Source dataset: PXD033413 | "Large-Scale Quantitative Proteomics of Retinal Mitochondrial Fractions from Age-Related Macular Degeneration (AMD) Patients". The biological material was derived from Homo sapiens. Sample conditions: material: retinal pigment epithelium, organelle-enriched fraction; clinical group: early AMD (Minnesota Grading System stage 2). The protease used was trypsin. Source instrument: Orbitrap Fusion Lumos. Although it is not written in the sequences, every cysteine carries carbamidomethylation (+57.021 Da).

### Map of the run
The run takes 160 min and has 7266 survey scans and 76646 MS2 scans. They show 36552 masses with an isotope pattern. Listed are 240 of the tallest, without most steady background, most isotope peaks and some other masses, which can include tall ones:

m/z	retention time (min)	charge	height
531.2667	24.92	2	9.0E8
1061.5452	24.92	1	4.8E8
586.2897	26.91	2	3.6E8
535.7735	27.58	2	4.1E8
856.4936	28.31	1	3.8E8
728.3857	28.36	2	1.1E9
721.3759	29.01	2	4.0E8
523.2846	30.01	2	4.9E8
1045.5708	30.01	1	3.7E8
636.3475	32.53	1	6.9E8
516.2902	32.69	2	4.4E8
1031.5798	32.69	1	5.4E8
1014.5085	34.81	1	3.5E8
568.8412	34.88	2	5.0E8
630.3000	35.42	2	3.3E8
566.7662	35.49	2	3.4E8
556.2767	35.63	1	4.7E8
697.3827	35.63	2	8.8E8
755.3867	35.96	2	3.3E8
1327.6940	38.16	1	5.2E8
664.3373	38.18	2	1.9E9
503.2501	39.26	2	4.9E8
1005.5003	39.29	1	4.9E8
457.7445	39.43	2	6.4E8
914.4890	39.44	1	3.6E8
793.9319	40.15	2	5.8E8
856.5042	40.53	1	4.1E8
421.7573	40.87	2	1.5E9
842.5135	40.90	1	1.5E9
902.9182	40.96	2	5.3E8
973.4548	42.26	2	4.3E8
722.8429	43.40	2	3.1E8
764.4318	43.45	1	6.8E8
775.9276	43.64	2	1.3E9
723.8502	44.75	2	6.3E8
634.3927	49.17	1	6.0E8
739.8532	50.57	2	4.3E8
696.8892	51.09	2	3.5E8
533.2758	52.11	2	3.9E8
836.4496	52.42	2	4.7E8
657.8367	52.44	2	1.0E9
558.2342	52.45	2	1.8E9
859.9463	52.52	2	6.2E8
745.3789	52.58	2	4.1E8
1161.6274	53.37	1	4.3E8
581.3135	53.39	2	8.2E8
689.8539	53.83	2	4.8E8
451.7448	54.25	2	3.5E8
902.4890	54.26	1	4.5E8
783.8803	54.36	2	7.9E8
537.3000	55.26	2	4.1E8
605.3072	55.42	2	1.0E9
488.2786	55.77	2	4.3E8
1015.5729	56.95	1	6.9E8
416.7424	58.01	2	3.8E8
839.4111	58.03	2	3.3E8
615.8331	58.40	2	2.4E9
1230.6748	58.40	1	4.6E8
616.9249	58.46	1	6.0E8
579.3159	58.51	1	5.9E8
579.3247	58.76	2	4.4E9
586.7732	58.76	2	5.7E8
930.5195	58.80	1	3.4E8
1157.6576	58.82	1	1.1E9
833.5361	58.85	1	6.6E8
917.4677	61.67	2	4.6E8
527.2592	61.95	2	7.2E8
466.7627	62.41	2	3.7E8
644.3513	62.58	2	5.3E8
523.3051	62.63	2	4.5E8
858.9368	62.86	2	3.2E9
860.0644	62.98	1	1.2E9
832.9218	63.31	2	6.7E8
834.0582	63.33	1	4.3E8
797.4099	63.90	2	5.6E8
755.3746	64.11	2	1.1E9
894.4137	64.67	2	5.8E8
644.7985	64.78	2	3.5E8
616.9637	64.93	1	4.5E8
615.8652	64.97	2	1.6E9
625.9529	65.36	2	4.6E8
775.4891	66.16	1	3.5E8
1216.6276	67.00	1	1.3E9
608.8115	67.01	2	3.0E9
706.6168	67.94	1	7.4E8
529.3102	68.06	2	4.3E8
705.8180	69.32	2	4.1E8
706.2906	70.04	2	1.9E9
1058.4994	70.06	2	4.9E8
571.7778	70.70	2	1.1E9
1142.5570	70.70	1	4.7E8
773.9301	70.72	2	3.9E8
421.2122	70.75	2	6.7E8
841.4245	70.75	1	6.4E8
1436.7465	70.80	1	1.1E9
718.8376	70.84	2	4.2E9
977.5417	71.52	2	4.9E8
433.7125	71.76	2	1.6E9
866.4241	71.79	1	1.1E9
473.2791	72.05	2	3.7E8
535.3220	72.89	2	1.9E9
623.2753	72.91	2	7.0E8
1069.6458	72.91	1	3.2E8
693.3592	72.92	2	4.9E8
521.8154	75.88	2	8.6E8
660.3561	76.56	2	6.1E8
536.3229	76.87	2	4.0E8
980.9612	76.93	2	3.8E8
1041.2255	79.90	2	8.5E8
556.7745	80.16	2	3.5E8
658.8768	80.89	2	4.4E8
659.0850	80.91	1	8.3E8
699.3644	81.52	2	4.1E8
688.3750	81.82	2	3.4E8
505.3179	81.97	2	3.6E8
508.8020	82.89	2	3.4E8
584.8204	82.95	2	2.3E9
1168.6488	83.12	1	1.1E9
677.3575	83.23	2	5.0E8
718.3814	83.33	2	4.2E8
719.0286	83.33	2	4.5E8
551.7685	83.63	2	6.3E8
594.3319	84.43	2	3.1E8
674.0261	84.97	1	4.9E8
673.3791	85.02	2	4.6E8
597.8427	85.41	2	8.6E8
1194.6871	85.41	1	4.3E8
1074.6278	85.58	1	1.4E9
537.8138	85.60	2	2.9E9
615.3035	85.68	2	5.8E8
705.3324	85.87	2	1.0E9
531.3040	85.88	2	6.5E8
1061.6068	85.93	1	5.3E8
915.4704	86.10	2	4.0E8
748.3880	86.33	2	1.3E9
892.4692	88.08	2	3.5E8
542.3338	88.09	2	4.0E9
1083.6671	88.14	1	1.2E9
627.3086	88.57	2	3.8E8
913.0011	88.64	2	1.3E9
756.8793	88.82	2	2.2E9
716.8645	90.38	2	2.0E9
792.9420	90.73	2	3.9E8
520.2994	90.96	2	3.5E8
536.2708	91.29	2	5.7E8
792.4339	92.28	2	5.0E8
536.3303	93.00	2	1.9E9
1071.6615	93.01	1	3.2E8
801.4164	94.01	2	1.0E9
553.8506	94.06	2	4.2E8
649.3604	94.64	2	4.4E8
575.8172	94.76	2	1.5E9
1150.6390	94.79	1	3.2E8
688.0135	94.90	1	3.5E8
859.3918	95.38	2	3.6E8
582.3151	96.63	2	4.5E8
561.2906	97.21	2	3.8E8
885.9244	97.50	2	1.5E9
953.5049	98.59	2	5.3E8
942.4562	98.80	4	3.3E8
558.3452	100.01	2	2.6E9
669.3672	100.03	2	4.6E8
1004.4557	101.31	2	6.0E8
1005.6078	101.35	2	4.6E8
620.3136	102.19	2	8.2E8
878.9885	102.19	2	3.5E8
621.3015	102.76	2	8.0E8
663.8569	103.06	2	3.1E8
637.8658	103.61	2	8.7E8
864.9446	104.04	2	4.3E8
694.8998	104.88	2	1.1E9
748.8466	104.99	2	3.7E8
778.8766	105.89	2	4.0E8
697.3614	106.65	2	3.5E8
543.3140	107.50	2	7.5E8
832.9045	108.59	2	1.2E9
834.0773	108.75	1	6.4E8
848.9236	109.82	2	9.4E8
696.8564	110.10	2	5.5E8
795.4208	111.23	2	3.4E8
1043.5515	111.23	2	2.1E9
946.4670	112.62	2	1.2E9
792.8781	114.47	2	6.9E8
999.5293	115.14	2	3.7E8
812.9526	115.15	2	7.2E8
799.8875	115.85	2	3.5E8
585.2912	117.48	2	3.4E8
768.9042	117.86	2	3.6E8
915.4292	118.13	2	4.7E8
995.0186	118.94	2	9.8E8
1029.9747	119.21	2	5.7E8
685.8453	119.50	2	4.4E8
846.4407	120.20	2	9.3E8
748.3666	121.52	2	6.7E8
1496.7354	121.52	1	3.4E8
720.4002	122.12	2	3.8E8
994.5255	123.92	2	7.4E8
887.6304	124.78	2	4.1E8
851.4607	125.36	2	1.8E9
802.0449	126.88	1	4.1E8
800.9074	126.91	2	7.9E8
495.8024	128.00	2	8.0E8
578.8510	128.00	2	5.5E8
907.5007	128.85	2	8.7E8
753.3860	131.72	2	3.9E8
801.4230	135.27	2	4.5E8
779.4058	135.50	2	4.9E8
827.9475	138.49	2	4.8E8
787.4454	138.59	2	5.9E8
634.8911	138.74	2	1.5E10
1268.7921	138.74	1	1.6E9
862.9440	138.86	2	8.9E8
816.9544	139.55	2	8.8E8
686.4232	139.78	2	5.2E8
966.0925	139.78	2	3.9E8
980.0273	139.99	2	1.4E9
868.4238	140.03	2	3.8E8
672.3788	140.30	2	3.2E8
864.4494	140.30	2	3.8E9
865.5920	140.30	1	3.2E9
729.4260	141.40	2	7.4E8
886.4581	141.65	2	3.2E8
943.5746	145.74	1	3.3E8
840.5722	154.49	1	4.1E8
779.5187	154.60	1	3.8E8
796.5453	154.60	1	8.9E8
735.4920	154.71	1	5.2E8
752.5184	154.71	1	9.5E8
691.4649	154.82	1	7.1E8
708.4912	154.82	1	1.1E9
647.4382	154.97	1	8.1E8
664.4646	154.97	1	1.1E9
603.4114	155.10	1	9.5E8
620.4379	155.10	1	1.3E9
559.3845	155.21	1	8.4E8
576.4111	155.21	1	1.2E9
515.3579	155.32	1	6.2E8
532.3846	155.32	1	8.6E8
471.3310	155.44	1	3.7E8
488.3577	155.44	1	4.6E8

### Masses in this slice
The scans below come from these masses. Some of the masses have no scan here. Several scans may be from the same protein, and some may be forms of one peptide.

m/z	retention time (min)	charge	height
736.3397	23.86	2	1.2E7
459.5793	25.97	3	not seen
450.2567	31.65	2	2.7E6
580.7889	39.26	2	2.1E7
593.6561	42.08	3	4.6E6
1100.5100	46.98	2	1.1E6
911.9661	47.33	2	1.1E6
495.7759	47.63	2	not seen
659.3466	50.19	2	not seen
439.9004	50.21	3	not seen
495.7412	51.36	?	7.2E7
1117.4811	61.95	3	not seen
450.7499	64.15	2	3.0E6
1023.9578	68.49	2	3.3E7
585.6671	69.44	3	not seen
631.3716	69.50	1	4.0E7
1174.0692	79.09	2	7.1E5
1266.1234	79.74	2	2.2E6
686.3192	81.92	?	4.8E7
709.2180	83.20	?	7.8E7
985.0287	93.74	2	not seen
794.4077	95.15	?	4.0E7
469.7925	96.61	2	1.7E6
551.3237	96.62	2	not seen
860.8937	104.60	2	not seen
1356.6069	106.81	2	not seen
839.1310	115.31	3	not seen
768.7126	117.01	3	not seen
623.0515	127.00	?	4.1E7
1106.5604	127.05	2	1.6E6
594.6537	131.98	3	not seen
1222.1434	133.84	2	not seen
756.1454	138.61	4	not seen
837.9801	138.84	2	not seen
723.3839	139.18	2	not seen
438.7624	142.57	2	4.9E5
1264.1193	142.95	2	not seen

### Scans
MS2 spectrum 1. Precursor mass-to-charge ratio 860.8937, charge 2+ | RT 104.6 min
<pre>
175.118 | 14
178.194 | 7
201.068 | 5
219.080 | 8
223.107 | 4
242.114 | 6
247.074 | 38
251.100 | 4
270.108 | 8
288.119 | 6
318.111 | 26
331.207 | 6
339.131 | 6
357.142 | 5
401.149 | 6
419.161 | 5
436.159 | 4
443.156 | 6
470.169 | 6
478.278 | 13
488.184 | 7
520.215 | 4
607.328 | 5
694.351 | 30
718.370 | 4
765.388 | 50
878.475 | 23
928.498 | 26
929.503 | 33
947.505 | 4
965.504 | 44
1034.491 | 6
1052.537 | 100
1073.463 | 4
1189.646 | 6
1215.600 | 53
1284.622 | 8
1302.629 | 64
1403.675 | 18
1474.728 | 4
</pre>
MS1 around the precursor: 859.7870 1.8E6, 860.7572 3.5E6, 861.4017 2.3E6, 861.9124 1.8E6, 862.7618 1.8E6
ID: MDATSYSSIASEFGVR
Confidence in the match: 99%
Other possibilities: none found
Protein: Protein disulfide-isomerase TMX3 (TMX3, Q96JJ7)
Identified fragments: y1 at 175.118, a2 at 219.080, SY-CO internal at 223.107, b2 at 247.074, SY internal at 251.100, DAT-H2O internal at 270.108, DAT internal at 288.119, b3 at 318.111, y3 at 331.207, b4-H2O at 401.149, b4 at 419.161, y4 at 478.278, b5-H2O at 488.184, y5 at 607.328, y6 at 694.351, y7 at 765.388, y8 at 878.475, y9-H2O at 947.505, y9 at 965.504, y10 at 1052.537, y11 at 1215.600, y12-H2O at 1284.622, y12 at 1302.629, y13 at 1403.675, y14 at 1474.728

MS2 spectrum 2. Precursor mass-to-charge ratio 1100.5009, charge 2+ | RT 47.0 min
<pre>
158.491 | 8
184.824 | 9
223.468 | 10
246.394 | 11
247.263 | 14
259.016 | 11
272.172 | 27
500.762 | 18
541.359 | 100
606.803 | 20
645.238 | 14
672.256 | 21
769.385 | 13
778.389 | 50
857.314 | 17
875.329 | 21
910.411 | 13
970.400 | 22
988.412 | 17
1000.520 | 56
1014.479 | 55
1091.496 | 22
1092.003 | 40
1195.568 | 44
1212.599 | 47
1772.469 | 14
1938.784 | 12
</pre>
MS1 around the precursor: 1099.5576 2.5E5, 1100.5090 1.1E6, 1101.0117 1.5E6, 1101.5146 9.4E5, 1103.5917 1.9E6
ID: GDVEEDETIPDSEQDIRPR
Confidence in the match: 90%
Other possibilities: none found
Protein: Transportin-1 (TNPO1, Q92973)
Identified fragments: y2 at 272.172, y4 at 541.359, y10^2+ at 606.803, b6 at 645.238, y13-H2O^2+ at 769.385, y13^2+ at 778.389, b8-H2O at 857.314, b8 at 875.329, b9-H2O at 970.400, b9 at 988.412, y8 at 1000.520, y17^2+ at 1014.479, precursor-H2O^2+ at 1091.496, precursor-NH3^2+ at 1092.003, y10-NH3 at 1195.568, y10 at 1212.599

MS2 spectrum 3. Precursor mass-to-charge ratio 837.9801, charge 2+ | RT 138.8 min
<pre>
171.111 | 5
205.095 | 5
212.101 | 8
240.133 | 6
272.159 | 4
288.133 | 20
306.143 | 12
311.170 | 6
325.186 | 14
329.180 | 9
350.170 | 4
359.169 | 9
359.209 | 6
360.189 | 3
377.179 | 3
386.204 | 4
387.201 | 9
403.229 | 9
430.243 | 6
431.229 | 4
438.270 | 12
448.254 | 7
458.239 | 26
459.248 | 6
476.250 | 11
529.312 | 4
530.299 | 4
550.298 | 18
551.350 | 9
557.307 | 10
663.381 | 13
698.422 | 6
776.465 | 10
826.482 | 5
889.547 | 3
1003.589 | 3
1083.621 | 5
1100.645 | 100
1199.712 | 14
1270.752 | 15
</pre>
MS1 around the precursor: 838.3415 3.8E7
ID: FGTVAVPNILLFQGAK
Confidence in the match: 99%
Other possibilities: none found
Protein: Thioredoxin domain-containing protein 15 (TXNDC15, Q96J42)
Identified fragments: VA internal at 171.111, b2 at 205.095, PN internal at 212.101, TVA internal at 272.159, b3-H2O at 288.133, b3 at 306.143, VPN internal at 311.170, PNI internal at 325.186, GTVA internal at 329.180, y4-NH3 at 386.204, b4-H2O at 387.201, y4 at 403.229, PNIL internal at 438.270, a5 at 448.254, b5-H2O at 458.239, b5 at 476.250, y5 at 550.298, PNILL internal at 551.350, b6-H2O at 557.307, y6 at 663.381, PNILLF internal at 698.422, y7 at 776.465, y8 at 889.547, y9 at 1003.589, y10-NH3 at 1083.621, y10 at 1100.645, y11 at 1199.712, y12 at 1270.752

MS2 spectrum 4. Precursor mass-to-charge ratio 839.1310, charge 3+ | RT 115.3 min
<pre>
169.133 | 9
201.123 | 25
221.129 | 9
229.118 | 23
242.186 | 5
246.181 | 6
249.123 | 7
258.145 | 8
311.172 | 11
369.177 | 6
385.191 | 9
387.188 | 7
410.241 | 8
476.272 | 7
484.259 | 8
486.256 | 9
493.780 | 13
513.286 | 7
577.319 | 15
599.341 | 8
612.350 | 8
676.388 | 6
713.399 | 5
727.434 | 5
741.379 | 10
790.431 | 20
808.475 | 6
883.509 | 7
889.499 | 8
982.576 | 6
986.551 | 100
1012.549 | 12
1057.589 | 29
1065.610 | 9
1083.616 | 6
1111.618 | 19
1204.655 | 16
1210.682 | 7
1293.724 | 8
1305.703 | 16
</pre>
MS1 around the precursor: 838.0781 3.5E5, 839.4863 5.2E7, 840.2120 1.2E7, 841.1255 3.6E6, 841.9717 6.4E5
ID: VETGVLKPGMVVTFAPVNVTTEVK
Confidence in the match: 99%
Other possibilities: none found
Protein: Elongation factor 1-alpha 1 (EEF1A1, P68104) (or a close relative)
Identified fragments: a2 at 201.123, TF-CO internal at 221.129, b2 at 229.118, LK internal at 242.186, y2 at 246.181, TF internal at 249.123, TGV internal at 258.145, PVN internal at 311.172, b4-H2O at 369.177, PGMV internal at 385.191, b4 at 387.188, PVNV internal at 410.241, y4 at 476.272, PGMVV internal at 484.259, b5 at 486.256, y9^2+ at 493.780, y5 at 577.319, b6 at 599.341, y6 at 676.388, b7 at 727.434, y7 at 790.431, y8 at 889.499, y9 at 986.551, b10 at 1012.549, y10 at 1057.589, a11 at 1083.616, b11 at 1111.618, y11 at 1204.655, b12 at 1210.682, b13-H2O at 1293.724, y12 at 1305.703

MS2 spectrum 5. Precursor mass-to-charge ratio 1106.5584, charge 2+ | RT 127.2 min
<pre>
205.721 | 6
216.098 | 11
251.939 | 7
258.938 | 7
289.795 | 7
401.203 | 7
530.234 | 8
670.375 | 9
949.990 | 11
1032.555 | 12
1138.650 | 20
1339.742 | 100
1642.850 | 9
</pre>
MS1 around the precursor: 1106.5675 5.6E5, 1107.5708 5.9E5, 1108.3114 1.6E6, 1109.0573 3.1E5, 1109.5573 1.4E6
ID: SQQWDDIPPIFGVQQQVAR
Confidence in the match: 60%
Other possibilities: something unlisted (prob. 40%)
Protein: Teneurin-3 (TENM3, Q9P273), if the peptide is right
Identified fragments: b2 at 216.098, b4 at 530.234, y12^2+ at 670.375, y9 at 1032.555, y12 at 1339.742

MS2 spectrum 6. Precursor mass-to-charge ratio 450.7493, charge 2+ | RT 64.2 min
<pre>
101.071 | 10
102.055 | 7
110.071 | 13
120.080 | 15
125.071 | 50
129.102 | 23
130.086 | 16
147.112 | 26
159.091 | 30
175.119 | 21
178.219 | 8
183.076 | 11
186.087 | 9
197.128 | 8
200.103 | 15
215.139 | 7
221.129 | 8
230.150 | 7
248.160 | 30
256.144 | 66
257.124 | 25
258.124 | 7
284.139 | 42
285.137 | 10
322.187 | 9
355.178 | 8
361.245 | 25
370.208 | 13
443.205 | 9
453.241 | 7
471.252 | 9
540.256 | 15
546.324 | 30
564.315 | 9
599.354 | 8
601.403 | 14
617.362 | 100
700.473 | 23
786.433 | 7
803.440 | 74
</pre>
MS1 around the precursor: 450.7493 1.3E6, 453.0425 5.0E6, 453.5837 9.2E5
ID: PWAGQLTK
Confidence in the match: 99%
Other possibilities: none found
Protein: Pre-B-cell leukemia transcription factor-interacting protein 1 (PBXIP1, Q96AQ6)
Identified fragments: Q immonium at 101.071, y1-H2O at 129.102, y1-NH3 at 130.086, y1 at 147.112, W immonium at 159.091, GQ internal at 186.087, LT-H2O internal at 197.128, LT internal at 215.139, y2-H2O at 230.150, y2 at 248.160, a2 at 256.144, AGQ internal at 257.124, WA internal at 258.124, b2 at 284.139, b3 at 355.178, y3 at 361.245, AGQL internal at 370.208, WAGQ internal at 443.205, b5 at 540.256, y5 at 546.324, y6-H2O at 599.354, y6 at 617.362, y7 at 803.440

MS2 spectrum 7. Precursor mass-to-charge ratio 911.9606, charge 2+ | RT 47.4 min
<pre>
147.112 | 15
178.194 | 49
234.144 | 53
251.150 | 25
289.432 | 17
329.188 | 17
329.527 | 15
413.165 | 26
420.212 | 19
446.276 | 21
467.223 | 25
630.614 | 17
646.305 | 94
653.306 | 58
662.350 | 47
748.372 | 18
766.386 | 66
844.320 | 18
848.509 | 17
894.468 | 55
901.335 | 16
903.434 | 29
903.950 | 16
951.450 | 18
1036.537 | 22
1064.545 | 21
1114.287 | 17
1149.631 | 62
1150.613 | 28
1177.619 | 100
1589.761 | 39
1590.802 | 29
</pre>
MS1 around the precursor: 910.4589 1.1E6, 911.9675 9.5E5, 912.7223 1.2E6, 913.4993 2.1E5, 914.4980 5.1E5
ID: SRPASPEPELLPEADSK
Confidence in the match: 90%
Other possibilities: none found
Protein: Kinesin-like protein KIF1A (KIF1A, Q12756)
Identified fragments: y1 at 147.112, y2 at 234.144, PEAD internal at 413.165, y4 at 420.212, b9-H2O^2+ at 467.223, y6 at 646.305, precursor-NH3^2+ at 903.434, b9 at 951.450, a10 at 1036.537, b10 at 1064.545, a11 at 1149.631, b11 at 1177.619, b15 at 1589.761

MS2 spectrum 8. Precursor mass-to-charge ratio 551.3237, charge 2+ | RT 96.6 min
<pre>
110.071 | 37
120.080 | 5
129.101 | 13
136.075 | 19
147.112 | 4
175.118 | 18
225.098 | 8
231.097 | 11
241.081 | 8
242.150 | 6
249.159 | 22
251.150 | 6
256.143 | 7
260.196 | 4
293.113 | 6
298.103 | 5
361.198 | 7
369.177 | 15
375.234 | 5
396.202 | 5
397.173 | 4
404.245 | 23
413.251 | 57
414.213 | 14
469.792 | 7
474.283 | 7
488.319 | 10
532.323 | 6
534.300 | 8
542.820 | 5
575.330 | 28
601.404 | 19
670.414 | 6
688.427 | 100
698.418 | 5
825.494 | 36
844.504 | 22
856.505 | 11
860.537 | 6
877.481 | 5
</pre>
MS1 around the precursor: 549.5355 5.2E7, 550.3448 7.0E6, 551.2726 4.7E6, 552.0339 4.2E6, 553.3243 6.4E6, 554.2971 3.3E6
ID: YLHSLLSLR
Confidence in the match: 99%
Other possibilities: none found
Protein: Zinc transporter ZIP12 (SLC39A12, Q504Y0)
Identified fragments: H immonium at 110.071, Y immonium at 136.075, y1 at 175.118, HS internal at 225.098, a2 at 249.159, LH internal at 251.150, y3 at 375.234, b3-H2O at 396.202, y7-H2O^2+ at 404.245, y7^2+ at 413.251, b3 at 414.213, y8^2+ at 469.792, y4 at 488.319, y5 at 601.404, y7 at 825.494

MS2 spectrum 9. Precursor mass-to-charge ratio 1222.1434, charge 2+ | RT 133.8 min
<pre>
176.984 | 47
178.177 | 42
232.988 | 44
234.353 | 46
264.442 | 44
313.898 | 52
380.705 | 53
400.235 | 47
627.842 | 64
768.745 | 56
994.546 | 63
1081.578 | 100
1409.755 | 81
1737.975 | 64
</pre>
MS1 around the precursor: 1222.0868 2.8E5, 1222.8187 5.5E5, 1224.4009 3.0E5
ID: YETSLLDLVQSLSPNSAPKPQR
Confidence in the match: 60%
Other possibilities: something unlisted (prob. 40%)
Protein: Protein hinderin (KIAA1328, Q86T90), if the peptide is right
Identified fragments: y3 at 400.235, y9 at 994.546, y10 at 1081.578, y13 at 1409.755

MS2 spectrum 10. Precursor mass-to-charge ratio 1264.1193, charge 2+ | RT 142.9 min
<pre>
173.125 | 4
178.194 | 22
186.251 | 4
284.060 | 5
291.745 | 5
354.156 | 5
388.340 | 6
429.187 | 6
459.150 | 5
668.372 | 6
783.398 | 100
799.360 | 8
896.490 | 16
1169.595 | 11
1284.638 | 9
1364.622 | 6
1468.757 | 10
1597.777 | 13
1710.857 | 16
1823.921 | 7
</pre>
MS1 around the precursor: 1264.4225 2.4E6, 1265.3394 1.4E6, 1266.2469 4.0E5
ID: DGNASGTTLLEALDCILPPTRPTD
Confidence in the match: 90%
Other possibilities: none found
Protein: Elongation factor 1-alpha 1 (EEF1A1, P68104) (or a close relative)
Identified fragments: y7 at 783.398, b9-H2O at 799.360, y8 at 896.490, y10 at 1169.595, y11 at 1284.638, y13 at 1468.757, y14 at 1597.777, y15 at 1710.857, y16 at 1823.921

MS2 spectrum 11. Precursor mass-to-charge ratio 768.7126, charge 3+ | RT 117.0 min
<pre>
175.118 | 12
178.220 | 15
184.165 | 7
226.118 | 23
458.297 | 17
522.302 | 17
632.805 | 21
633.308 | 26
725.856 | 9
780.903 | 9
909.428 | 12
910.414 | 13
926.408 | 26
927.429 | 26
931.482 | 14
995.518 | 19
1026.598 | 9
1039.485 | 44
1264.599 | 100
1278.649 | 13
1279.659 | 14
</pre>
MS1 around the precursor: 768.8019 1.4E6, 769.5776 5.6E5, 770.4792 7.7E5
ID: QEKDQQGIIPQLCEDLFSR
Confidence in the match: 90%
Other possibilities: none found
Protein: Kinesin-like protein KIF1A (KIF1A, Q12756)
Identified fragments: y1 at 175.118, PQ internal at 226.118, y4 at 522.302, y10^2+ at 632.805, y10^2+ iso1 at 633.308, b8-NH3 at 910.414, y7 at 926.408, y8 at 1039.485, y10 at 1264.599

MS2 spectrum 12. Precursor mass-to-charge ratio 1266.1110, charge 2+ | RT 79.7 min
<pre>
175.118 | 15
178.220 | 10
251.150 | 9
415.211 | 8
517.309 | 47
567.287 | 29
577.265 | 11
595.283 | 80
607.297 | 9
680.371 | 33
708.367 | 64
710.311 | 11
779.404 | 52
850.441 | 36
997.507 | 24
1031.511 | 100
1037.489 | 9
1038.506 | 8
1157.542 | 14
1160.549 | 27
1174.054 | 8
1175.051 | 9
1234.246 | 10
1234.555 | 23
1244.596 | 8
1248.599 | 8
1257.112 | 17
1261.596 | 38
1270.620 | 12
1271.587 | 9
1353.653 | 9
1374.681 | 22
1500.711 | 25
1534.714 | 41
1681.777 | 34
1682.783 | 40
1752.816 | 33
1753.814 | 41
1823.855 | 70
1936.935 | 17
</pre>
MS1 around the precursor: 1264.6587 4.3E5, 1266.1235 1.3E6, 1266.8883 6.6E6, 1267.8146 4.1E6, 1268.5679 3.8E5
ID: LASGEHIAAFCLTEPASGSDAASIR
Confidence in the match: 99%
Other possibilities: none found
Protein: Complex I assembly factor ACAD9, mitochondrial (ACAD9, Q9H845)
Identified fragments: y1 at 175.118, HI internal at 251.150, y5 at 517.309, a6 at 567.287, b6-H2O at 577.265, b6 at 595.283, a7 at 680.371, b7 at 708.367, b8 at 779.404, b9 at 850.441, b10 at 997.507, y11 at 1031.511, b11 at 1157.542, y12 at 1160.549, y23^2+ at 1174.054, precursor-H2O^2+ at 1257.112, y13 at 1261.596, b12 at 1270.620, b13-H2O at 1353.653, y14 at 1374.681, b14 at 1500.711, y15 at 1534.714, y16 at 1681.777, y16 iso1 at 1682.783, y17 at 1752.816, y17 iso1 at 1753.814, y18 at 1823.855, y19 at 1936.935

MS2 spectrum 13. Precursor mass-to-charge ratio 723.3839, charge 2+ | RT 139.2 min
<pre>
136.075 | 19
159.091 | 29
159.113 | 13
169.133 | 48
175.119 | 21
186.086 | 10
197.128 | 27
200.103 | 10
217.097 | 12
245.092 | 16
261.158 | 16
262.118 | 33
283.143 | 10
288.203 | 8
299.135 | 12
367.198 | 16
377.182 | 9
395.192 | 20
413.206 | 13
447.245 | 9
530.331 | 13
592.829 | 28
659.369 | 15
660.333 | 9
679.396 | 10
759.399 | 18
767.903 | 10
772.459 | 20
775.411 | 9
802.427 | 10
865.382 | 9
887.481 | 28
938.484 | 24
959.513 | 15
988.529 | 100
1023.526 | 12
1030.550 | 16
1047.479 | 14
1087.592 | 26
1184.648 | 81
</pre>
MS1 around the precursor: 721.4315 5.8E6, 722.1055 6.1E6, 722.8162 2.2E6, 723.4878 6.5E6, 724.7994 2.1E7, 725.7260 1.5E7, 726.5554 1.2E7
ID: FNPVTDIEEIIR
Confidence in the match: 99%
Other possibilities: none found
Protein: Mitochondrial adenyl nucleotide antiporter SLC25A24 (SLC25A24, Q6NUK1)
Identified fragments: PV-CO internal at 169.133, y1 at 175.119, PV internal at 197.128, b2-NH3 at 245.092, b2 at 262.118, y2 at 288.203, y4 at 530.331, y10^2+ at 592.829, y5 at 659.369, y6 at 772.459, y7 at 887.481, y8 at 988.529, y9 at 1087.592, y10 at 1184.648

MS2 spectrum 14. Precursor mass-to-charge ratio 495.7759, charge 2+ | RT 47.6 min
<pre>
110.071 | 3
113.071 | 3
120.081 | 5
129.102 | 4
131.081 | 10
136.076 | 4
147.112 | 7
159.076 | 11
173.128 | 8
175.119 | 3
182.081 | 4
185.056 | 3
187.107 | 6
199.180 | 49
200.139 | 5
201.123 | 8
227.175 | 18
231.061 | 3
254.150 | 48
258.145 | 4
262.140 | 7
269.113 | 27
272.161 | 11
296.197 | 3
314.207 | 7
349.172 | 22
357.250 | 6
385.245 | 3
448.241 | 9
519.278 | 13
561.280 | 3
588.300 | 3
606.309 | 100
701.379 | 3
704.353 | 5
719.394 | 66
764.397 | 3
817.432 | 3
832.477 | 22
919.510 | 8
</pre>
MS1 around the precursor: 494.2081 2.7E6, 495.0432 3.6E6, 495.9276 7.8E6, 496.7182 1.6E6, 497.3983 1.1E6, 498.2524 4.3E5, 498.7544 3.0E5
ID: ASLISAVSDK
Confidence in the match: 99%
Other possibilities: none found
Protein: Tumor susceptibility gene 101 protein (TSG101, Q99816)
Identified fragments: y1-H2O at 129.102, a2 at 131.081, y1 at 147.112, b2 at 159.076, SL-CO internal at 173.128, VS internal at 187.107, LI-CO internal at 199.180, SL internal at 201.123, LI internal at 227.175, b3-H2O at 254.150, SAV internal at 258.145, y2 at 262.140, b3 at 272.161, SLI-H2O internal at 296.197, SLI internal at 314.207, y3 at 349.172, a4 at 357.250, b4 at 385.245, y4 at 448.241, y5 at 519.278, y6-H2O at 588.300, y6 at 606.309, y7-H2O at 701.379, y7 at 719.394, y8 at 832.477, y9 at 919.510

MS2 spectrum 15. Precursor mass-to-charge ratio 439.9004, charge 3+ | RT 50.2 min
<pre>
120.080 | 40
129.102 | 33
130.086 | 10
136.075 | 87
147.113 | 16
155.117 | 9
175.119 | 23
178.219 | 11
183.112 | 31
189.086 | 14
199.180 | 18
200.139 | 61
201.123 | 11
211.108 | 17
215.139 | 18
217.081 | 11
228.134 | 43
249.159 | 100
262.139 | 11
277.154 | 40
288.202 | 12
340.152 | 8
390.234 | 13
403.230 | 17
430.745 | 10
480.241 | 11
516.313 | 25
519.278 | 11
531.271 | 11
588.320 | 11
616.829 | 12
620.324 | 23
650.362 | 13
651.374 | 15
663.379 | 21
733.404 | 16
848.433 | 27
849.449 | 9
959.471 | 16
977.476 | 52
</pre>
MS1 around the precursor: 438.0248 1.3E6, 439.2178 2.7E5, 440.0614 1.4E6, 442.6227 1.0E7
ID: INIEDLTEKDK
Confidence in the match: 99%
Other possibilities: none found
Protein: Guanine nucleotide-binding protein G(T) subunit gamma-T1 (GNGT1, P63211)
Identified fragments: y1-H2O at 129.102, y1-NH3 at 130.086, y1 at 147.113, a2 at 200.139, b2-NH3 at 211.108, b2 at 228.134, y2 at 262.139, y3 at 390.234, y8-H2O^2+ at 480.241, y4 at 519.278, y5 at 620.324, y6 at 733.404, y7 at 848.433, y8-H2O at 959.471, y8 at 977.476

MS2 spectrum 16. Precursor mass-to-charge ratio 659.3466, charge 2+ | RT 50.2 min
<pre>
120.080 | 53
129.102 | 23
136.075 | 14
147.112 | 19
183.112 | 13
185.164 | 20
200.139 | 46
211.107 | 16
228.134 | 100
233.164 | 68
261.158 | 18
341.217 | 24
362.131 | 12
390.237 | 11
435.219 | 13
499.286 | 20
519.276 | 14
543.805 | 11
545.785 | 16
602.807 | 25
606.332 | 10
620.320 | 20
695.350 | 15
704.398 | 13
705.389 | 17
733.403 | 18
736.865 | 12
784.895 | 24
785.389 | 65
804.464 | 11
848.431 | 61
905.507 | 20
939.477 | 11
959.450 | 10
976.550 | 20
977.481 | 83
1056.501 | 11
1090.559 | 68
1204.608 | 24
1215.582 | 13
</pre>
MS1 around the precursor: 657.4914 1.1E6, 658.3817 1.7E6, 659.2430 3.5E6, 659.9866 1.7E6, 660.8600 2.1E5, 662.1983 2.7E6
The same neutral mass as scan 15, at another charge and at about the same time. The peaks in common include that scan's b2, y1, y3, y4, y5, y6, y7 and y8.
ID: INIEDLTEKDK
Confidence in the match: 99%
Other possibilities: none found
Protein: Guanine nucleotide-binding protein G(T) subunit gamma-T1 (GNGT1, P63211)
Identified fragments: y1-H2O at 129.102, y1 at 147.112, a2 at 200.139, b2-NH3 at 211.107, b2 at 228.134, b3 at 341.217, y3 at 390.237, y4 at 519.276, y9^2+ at 545.785, y10^2+ at 602.807, y5 at 620.320, y6 at 733.403, y7 at 848.431, y8-H2O at 959.450, y8 at 977.481, y9 at 1090.559, y10 at 1204.608

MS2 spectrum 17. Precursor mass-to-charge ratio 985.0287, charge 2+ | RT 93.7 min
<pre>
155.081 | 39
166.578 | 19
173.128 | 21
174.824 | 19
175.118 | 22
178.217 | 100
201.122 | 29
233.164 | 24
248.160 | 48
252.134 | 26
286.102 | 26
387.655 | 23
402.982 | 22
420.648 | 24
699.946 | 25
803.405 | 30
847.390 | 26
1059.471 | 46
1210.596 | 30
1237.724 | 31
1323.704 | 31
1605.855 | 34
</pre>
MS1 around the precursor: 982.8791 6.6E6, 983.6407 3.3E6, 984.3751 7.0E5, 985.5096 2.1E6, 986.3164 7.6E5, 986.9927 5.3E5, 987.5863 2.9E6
ID: GPPLGFYHVQNIAVEVTK
Confidence in the match: 90%
Other possibilities: none found
Protein: Kinesin-like protein KIF1A (KIF1A, Q12756)
Identified fragments: b2 at 155.081, y2 at 248.160, b3 at 252.134, b15-NH3^2+ at 803.405, b11 at 1210.596

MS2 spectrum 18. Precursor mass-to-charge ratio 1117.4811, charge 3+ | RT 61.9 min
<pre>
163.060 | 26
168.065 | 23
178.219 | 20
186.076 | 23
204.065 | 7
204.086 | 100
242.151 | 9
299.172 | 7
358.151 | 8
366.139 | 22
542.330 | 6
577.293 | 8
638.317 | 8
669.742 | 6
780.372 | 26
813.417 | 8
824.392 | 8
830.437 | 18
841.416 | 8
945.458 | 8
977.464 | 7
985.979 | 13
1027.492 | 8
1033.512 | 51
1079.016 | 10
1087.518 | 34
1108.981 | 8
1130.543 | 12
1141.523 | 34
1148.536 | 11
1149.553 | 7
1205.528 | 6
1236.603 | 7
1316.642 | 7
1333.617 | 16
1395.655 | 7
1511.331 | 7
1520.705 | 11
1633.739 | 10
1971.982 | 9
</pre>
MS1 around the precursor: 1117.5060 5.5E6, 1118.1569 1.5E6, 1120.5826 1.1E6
ID: LQGLENWGQDPGVSAN(+1378.48)ASK as its M+1 isotope
Confidence in the match: 90%
Other possibilities: none found
Protein: Pre-B-cell leukemia transcription factor-interacting protein 1 (PBXIP1, Q96AQ6)
Identified fragments: oxonium HexNAc-2H2O at 168.065, oxonium HexNAc-H2O at 186.076, oxonium HexNAc at 204.086, b2 at 242.151, b3 at 299.172, NWG internal at 358.151, oxonium HexHexNAc at 366.139, y6 at 577.293, b6-NH3 at 638.317, y15^2+ at 780.372, y9-NH3 at 813.417, b7-NH3 at 824.392, y9 at 830.437, b7 at 841.416, y10 at 945.458, Y0^2+ at 985.979, Y1^2+ at 1087.518, y12 at 1130.543, b10 at 1141.523, y13 at 1316.642

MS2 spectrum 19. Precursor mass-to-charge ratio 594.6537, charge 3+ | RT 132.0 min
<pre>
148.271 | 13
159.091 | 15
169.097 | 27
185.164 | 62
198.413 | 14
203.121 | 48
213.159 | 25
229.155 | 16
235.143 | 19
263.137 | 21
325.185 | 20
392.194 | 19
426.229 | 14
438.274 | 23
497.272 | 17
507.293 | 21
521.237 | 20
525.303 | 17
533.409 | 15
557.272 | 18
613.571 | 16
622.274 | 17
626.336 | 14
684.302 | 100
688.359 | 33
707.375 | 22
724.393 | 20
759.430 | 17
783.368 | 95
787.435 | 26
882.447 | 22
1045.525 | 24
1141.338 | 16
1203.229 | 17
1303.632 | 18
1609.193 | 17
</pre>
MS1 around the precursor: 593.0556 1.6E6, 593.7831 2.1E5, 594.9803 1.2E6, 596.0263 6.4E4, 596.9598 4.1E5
ID: VLPAVGISYVVYENMK
Confidence in the match: 90%
Other possibilities: none found
Protein: Mitochondrial adenyl nucleotide antiporter SLC25A24 (SLC25A24, Q6NUK1)
Identified fragments: a2 at 185.164, b2 at 213.159, PAVG internal at 325.185, y3 at 392.194, y4 at 521.237, PAVGIS internal at 525.303, y5 at 684.302, y6 at 783.368

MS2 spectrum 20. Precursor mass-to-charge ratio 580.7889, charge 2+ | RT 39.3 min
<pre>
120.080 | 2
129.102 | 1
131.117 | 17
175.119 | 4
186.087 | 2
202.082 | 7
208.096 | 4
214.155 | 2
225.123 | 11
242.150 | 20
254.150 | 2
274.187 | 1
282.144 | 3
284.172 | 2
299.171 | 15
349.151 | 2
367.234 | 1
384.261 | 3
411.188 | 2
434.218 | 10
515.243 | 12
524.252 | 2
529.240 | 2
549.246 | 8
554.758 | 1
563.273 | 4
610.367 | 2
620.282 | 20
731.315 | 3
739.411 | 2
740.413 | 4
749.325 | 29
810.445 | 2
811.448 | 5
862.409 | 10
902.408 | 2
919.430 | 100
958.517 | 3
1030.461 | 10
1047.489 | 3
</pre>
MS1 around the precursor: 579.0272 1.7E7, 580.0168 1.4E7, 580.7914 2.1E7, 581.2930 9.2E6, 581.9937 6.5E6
ID: LQGLEADCVR
Confidence in the match: 99%
Other possibilities: none found
Protein: Pre-B-cell leukemia transcription factor-interacting protein 1 (PBXIP1, Q96AQ6)
Identified fragments: y1 at 175.119, QG internal at 186.087, a2 at 214.155, b2-NH3 at 225.123, b2 at 242.150, y2 at 274.187, b3-NH3 at 282.144, b3 at 299.171, y3 at 434.218, y9-H2O^2+ at 515.243, y9^2+ at 524.252, y4 at 549.246, y5 at 620.282, y6-H2O at 731.315, y6 at 749.325, y7 at 862.409, y8-NH3 at 902.408, y8 at 919.430, y9-NH3 at 1030.461, y9 at 1047.489

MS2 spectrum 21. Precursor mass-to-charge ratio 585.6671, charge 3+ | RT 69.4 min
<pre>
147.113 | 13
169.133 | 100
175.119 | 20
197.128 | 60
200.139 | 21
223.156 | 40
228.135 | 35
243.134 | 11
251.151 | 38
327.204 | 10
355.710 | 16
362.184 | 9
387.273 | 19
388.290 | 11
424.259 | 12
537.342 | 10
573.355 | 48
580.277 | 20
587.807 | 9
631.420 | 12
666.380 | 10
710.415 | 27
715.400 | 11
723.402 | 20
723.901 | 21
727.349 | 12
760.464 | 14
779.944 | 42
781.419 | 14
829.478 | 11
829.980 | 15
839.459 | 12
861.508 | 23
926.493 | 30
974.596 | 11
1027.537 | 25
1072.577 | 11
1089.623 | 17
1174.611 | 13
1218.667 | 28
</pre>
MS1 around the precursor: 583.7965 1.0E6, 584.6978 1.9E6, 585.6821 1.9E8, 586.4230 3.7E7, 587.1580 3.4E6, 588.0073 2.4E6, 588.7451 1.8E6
ID: PVINIEDLTEKDKLK
Confidence in the match: 99%
Other possibilities: none found
Protein: Guanine nucleotide-binding protein G(T) subunit gamma-T1 (GNGT1, P63211)
Identified fragments: y1 at 147.113, a2 at 169.133, b2 at 197.128, IN-CO internal at 200.139, IN internal at 228.135, IE internal at 243.134, VIN internal at 327.204, y3 at 388.290, b4 at 424.259, b5 at 537.342, y5 at 631.420, b6 at 666.380, y12^2+ at 723.402, y12^2+ iso1 at 723.901, y6 at 760.464, y13^2+ at 779.944, b7 at 781.419, y14^2+ at 829.478, y14^2+ iso1 at 829.980, y7 at 861.508, y8 at 974.596, y9 at 1089.623, y10 at 1218.667
Looks chimeric with: HLEEAFTSEHWLVR (3+), giving y1 at 175.119, b2 at 251.151, y3 at 387.273, y4 at 573.355, b5 at 580.277, y5 at 710.415, b6 at 727.349, y6 at 839.459, y7 at 926.493, y8 at 1027.537, y9 at 1174.611

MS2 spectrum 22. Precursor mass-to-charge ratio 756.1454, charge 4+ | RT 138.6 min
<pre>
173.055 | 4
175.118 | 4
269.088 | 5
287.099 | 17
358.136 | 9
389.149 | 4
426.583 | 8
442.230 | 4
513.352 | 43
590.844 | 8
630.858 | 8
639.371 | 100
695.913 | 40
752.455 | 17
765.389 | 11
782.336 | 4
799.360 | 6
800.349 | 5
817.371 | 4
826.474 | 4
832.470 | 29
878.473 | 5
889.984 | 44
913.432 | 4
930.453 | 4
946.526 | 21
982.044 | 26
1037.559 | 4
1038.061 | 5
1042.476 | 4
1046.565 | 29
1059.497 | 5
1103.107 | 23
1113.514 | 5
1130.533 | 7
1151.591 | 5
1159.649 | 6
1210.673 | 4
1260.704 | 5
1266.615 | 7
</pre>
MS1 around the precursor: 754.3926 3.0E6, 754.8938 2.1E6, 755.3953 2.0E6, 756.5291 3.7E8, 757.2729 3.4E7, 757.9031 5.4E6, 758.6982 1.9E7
ID: DGNASGTTLLEALDCILPPTRPTDKPLR
Confidence in the match: 99%
Other possibilities: none found
Protein: Elongation factor 1-alpha 1 (EEF1A1, P68104) (or a close relative)
Identified fragments: b2 at 173.055, y1 at 175.118, b3-H2O at 269.088, b3 at 287.099, b4 at 358.136, LDC internal at 389.149, y11^3+ at 426.583, PTDK internal at 442.230, y4 at 513.352, y10^2+ at 590.844, y11-NH3^2+ at 630.858, y11^2+ at 639.371, y12^2+ at 695.913, y13^2+ at 752.455, b9-H2O at 799.360, b9-NH3 at 800.349, b9 at 817.371, y7 at 826.474, y14^2+ at 832.470, y15^2+ at 889.984, b10-NH3 at 913.432, b10 at 930.453, y16^2+ at 946.526, y17^2+ at 982.044, y18-H2O^2+ at 1037.559, y18-NH3^2+ at 1038.061, b11-NH3 at 1042.476, y18^2+ at 1046.565, b11 at 1059.497, y19^2+ at 1103.107, b12-NH3 at 1113.514, b12 at 1130.533, y20^2+ at 1159.649, y22^2+ at 1260.704

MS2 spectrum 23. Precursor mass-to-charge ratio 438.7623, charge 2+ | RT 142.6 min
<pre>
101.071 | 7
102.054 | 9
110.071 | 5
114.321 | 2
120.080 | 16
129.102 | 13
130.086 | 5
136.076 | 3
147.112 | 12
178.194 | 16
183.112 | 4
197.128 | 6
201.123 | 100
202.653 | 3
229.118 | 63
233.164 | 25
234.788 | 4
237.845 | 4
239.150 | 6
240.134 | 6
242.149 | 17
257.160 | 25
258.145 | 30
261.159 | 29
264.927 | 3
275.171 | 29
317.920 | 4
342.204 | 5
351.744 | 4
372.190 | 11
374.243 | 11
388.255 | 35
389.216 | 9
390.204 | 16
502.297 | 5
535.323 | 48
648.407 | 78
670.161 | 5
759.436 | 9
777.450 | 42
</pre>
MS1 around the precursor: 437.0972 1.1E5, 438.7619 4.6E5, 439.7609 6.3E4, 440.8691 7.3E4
ID: VEIFLQK
Confidence in the match: 99%
Other possibilities: none found
Protein: Zinc transporter ZIP12 (SLC39A12, Q504Y0)
Identified fragments: Q immonium at 101.071, E immonium at 102.054, F immonium at 120.080, y1-H2O at 129.102, y1-NH3 at 130.086, y1 at 147.112, a2 at 201.123, b2 at 229.118, IF-CO internal at 233.164, LQ internal at 242.149, y2-H2O at 257.160, y2-NH3 at 258.145, IF internal at 261.159, y2 at 275.171, b3 at 342.204, EIF-H2O internal at 372.190, IFL internal at 374.243, y3 at 388.255, FLQ internal at 389.216, EIF internal at 390.204, y4 at 535.323, y5 at 648.407, y6-H2O at 759.436, y6 at 777.450

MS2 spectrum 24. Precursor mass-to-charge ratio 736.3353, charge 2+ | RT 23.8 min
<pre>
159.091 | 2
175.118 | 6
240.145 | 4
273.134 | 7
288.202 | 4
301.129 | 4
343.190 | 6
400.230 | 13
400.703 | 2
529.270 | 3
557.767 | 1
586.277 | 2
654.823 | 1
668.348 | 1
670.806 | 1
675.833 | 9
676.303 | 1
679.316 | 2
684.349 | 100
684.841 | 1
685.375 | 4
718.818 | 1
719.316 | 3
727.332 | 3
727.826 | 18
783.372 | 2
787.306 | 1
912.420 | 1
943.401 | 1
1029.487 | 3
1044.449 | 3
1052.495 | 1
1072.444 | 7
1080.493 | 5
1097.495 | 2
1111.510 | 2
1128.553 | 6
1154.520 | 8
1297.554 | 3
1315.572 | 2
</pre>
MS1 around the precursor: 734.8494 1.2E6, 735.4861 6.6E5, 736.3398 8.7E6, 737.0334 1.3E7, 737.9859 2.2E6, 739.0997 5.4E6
ID: NWGGQEDREPAGR
Confidence in the match: 99%
Other possibilities: none found
Protein: Pre-B-cell leukemia transcription factor-interacting protein 1 (PBXIP1, Q96AQ6)
Identified fragments: W immonium at 159.091, y1 at 175.118, a2 at 273.134, b2 at 301.129, y6^2+ at 343.190, y4 at 400.230, y7^2+ at 400.703, y5 at 529.270, y10^2+ at 557.767, y11^2+ at 586.277, y6-NH3 at 668.348, y12-NH3^2+ at 670.806, y12^2+ at 679.316, y6 at 685.375, precursor-H2O^2+ at 727.332, precursor-NH3^2+ at 727.826, y7-NH3 at 783.372, b7 at 787.306, y8-NH3 at 912.420, b8 at 943.401, a9 at 1044.449, b9 at 1072.444, y10-NH3 at 1097.495, y11-NH3 at 1154.520, b12 at 1297.554

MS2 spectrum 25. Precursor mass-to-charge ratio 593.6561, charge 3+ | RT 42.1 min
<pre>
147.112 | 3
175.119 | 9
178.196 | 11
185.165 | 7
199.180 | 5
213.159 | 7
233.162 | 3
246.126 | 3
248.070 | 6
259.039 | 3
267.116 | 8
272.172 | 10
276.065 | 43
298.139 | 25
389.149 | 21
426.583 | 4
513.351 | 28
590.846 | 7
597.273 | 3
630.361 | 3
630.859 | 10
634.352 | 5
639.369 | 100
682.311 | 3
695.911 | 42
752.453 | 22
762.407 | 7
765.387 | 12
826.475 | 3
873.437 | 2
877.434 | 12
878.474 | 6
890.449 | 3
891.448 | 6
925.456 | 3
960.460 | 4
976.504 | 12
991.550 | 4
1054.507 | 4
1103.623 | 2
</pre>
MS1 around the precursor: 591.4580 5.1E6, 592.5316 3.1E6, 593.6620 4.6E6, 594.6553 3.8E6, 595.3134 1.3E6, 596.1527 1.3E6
Against scan 22, the neutral mass is about 1242.61 Da lighter. Shared peaks include scan 22's y1, y4, y7, y10^2+, y11^2+, y12^2+ and y13^2+.
ID: DCILPPTRPTDKPLR
Confidence in the match: 99%
Other possibilities: none found
Protein: Elongation factor 1-alpha 1 (EEF1A1, P68104) (or a close relative)
Identified fragments: y1 at 175.119, a2 at 248.070, b2 at 276.065, b3 at 389.149, y4 at 513.351, y10^2+ at 590.846, y11-H2O^2+ at 630.361, y11-NH3^2+ at 630.859, y11^2+ at 639.369, y12^2+ at 695.911, y13^2+ at 752.453, y7 at 826.475

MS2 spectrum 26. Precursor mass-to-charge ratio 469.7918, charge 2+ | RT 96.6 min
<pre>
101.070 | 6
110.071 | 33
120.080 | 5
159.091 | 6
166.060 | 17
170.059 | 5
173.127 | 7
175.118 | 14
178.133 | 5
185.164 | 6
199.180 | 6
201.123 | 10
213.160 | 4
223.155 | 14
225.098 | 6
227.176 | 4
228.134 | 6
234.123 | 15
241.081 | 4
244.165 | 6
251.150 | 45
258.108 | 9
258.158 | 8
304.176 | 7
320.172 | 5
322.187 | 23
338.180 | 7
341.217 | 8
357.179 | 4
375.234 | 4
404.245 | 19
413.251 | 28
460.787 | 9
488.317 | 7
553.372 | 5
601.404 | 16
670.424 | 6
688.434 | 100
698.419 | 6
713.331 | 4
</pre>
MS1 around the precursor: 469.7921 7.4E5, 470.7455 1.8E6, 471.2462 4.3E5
Compared with scan 8, this peptide measures about 163.06 Da lighter. Recurring here: scan 8's y1, y3, y4, y5 and y7^2+. Moved by the same mass: scan 8's b3 to 251.150 (b2 here).
ID: LHSLLSLR
Confidence in the match: 99%
Other possibilities: none found
Protein: Zinc transporter ZIP12 (SLC39A12, Q504Y0)
Identified fragments: H immonium at 110.071, SL-CO internal at 173.127, y1 at 175.118, LL-CO internal at 199.180, SL internal at 201.123, a2 at 223.155, HS internal at 225.098, LL internal at 227.176, b2 at 251.150, b3-H2O at 320.172, b3 at 338.180, y3 at 375.234, y7-H2O^2+ at 404.245, y7^2+ at 413.251, precursor-H2O^2+ at 460.787, y4 at 488.317, y5 at 601.404, y6-H2O at 670.424, y6 at 688.434

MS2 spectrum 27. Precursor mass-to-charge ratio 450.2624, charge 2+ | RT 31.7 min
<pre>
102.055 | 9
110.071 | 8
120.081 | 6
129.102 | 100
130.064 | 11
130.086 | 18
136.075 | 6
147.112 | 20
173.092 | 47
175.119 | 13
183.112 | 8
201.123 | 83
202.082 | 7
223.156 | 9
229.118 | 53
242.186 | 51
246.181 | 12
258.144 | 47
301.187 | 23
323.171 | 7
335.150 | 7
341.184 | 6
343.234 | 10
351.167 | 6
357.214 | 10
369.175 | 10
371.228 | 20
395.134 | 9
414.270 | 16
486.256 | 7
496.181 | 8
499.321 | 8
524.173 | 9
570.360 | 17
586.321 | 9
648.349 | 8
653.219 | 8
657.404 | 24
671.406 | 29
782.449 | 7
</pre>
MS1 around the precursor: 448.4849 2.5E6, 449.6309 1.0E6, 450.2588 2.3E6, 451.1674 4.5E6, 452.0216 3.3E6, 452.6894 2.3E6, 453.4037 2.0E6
ID: VETGVLKPG
Confidence in the match: 99%
Other possibilities: none found
Protein: Elongation factor 1-alpha 1 (EEF1A1, P68104) (or a close relative)
Identified fragments: E immonium at 102.055, y2 at 173.092, a2 at 201.123, b2 at 229.118, TGV internal at 258.144, y3 at 301.187, b4-H2O at 369.175, TGVL internal at 371.228, y4 at 414.270, b5 at 486.256, y6 at 570.360, y7 at 671.406

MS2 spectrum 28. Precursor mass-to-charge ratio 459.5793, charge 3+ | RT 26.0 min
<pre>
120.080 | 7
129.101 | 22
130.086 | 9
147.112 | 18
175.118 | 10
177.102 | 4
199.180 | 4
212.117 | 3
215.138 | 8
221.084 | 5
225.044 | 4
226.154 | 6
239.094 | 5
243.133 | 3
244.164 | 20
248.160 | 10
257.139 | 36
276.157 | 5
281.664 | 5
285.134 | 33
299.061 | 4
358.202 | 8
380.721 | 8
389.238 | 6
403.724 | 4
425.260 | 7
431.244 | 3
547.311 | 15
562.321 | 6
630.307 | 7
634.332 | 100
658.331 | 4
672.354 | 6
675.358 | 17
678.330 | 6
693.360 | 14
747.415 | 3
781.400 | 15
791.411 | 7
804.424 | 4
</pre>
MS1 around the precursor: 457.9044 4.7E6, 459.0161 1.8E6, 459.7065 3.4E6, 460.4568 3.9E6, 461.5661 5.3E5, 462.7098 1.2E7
ID: KKDEELSSALEK
Confidence in the match: 99%
Other possibilities: none found
Protein: Tumor susceptibility gene 101 protein (TSG101, Q99816)
Identified fragments: b2^2+ at 129.101, y1-NH3 at 130.086, y1 at 147.112, EL-CO internal at 215.138, EL internal at 243.133, y2 at 276.157, y3 at 389.238, y5 at 547.311, b5 at 630.307, y6 at 634.332, y7 at 747.415

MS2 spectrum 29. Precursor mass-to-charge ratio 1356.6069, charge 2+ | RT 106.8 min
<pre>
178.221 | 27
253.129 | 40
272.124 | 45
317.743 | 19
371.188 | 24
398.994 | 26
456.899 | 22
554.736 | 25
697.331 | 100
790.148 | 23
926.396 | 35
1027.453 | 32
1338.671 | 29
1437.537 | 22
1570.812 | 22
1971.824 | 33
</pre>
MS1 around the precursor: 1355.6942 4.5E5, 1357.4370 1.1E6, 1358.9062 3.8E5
ID: AAEVPSSVIEDCDNVVTGGDPFYDR
Confidence in the match: 90%
Other possibilities: none found
Protein: Kinesin-like protein KIF1A (KIF1A, Q12756)
Identified fragments: b3 at 272.124, b4 at 371.188, y5 at 697.331, y8 at 926.396, y9 at 1027.453, y17 at 1971.824

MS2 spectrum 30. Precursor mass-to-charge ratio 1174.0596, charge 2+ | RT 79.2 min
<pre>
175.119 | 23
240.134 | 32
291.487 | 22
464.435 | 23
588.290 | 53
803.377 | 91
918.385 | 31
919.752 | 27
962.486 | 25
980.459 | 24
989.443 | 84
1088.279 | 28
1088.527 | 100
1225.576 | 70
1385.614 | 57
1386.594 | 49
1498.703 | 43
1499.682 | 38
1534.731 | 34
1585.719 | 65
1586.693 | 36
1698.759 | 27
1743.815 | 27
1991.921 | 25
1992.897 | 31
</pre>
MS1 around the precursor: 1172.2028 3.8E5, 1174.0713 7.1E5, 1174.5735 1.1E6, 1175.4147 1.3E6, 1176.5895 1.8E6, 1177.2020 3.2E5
ID: VTGVYELSLCHVADAGSPGMQR
Confidence in the match: 90%
Other possibilities: none found
Protein: Kinesin-like protein KIF1A (KIF1A, Q12756)
Identified fragments: y1 at 175.119, b3-H2O at 240.134, y5 at 588.290, y8 at 803.377, y10 at 989.443, y11 at 1088.527, y12 at 1225.576, y13 at 1385.614, y14 at 1498.703, y15 at 1585.719

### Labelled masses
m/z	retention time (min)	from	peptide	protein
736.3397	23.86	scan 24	NWGGQEDREPAGR	PBXIP1
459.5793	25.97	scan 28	KKDEELSSALEK	TSG101
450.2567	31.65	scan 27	VETGVLKPG	EEF1A1 (or a close relative)
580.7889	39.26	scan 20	LQGLEADCVR	PBXIP1
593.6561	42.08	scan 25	DCILPPTRPTDKPLR	EEF1A1 (or a close relative)
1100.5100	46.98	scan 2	GDVEEDETIPDSEQDIRPR	TNPO1
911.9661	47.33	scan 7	SRPASPEPELLPEADSK	KIF1A
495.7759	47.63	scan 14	ASLISAVSDK	TSG101
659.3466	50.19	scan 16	INIEDLTEKDK	GNGT1
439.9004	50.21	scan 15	INIEDLTEKDK	GNGT1
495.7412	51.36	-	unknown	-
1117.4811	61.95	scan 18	LQGLENWGQDPGVSAN(+1378.48)ASK as its M+1 isotope	PBXIP1
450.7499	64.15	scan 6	PWAGQLTK	PBXIP1
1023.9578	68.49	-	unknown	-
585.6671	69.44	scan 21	PVINIEDLTEKDKLK	GNGT1
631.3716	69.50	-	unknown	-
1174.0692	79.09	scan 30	VTGVYELSLCHVADAGSPGMQR	KIF1A
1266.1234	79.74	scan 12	LASGEHIAAFCLTEPASGSDAASIR	ACAD9
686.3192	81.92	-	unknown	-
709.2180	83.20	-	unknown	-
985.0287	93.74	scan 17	GPPLGFYHVQNIAVEVTK	KIF1A
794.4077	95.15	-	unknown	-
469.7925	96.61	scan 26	LHSLLSLR	SLC39A12
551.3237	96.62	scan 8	YLHSLLSLR	SLC39A12
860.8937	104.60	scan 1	MDATSYSSIASEFGVR	TMX3
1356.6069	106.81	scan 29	AAEVPSSVIEDCDNVVTGGDPFYDR	KIF1A
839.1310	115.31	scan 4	VETGVLKPGMVVTFAPVNVTTEVK	EEF1A1 (or a close relative)
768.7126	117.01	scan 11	QEKDQQGIIPQLCEDLFSR	KIF1A
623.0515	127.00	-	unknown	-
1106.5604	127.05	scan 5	SQQWDDIPPIFGVQQQVAR (uncertain)	TENM3, if the peptide is right
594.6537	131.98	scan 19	VLPAVGISYVVYENMK	SLC25A24
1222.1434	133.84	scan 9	YETSLLDLVQSLSPNSAPKPQR (uncertain)	KIAA1328, if the peptide is right
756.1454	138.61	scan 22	DGNASGTTLLEALDCILPPTRPTDKPLR	EEF1A1 (or a close relative)
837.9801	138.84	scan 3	FGTVAVPNILLFQGAK	TXNDC15
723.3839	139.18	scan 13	FNPVTDIEEIIR	SLC25A24
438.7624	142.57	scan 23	VEIFLQK	SLC39A12
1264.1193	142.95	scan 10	DGNASGTTLLEALDCILPPTRPTD	EEF1A1 (or a close relative)

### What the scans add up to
- Scans 4, 10, 22, 25 and 27: 5 peptides of Elongation factor 1-alpha 1 (EEF1A1, P68104). These scans cover residues 220-247 and 267-290 of its 462 residues. Each could also come from a close relative.
- Scans 6, 18, 20 and 24: 4 peptides of Pre-B-cell leukemia transcription factor-interacting protein 1 (PBXIP1, Q96AQ6). These scans cover residues 338-347, 440-458, 504-516 and 627-634 of its 731 residues.
- Scans 7, 11, 17, 29 and 30: 5 peptides of Kinesin-like protein KIF1A (KIF1A, Q12756). These scans cover residues 111-129, 819-843, 1044-1061, 1321-1342 and 1528-1544 of its 1690 residues.
- Scans 8, 23 and 26: 3 peptides of Zinc transporter ZIP12 (SLC39A12, Q504Y0). These scans cover residues 143-151 and 317-323 of its 691 residues.
- Scans 13 and 19: 2 peptides of Mitochondrial adenyl nucleotide antiporter SLC25A24 (SLC25A24, Q6NUK1). These scans cover residues 153-164 and 454-469 of its 477 residues.
- Scans 14 and 28: 2 peptides of Tumor susceptibility gene 101 protein (TSG101, Q99816). These scans cover residues 228-237 and 293-304 of its 390 residues.
- Scans 15, 16 and 21: 2 peptides of Guanine nucleotide-binding protein G(T) subunit gamma-T1 (GNGT1, P63211). These scans cover residues 2-16 of its 74 residues.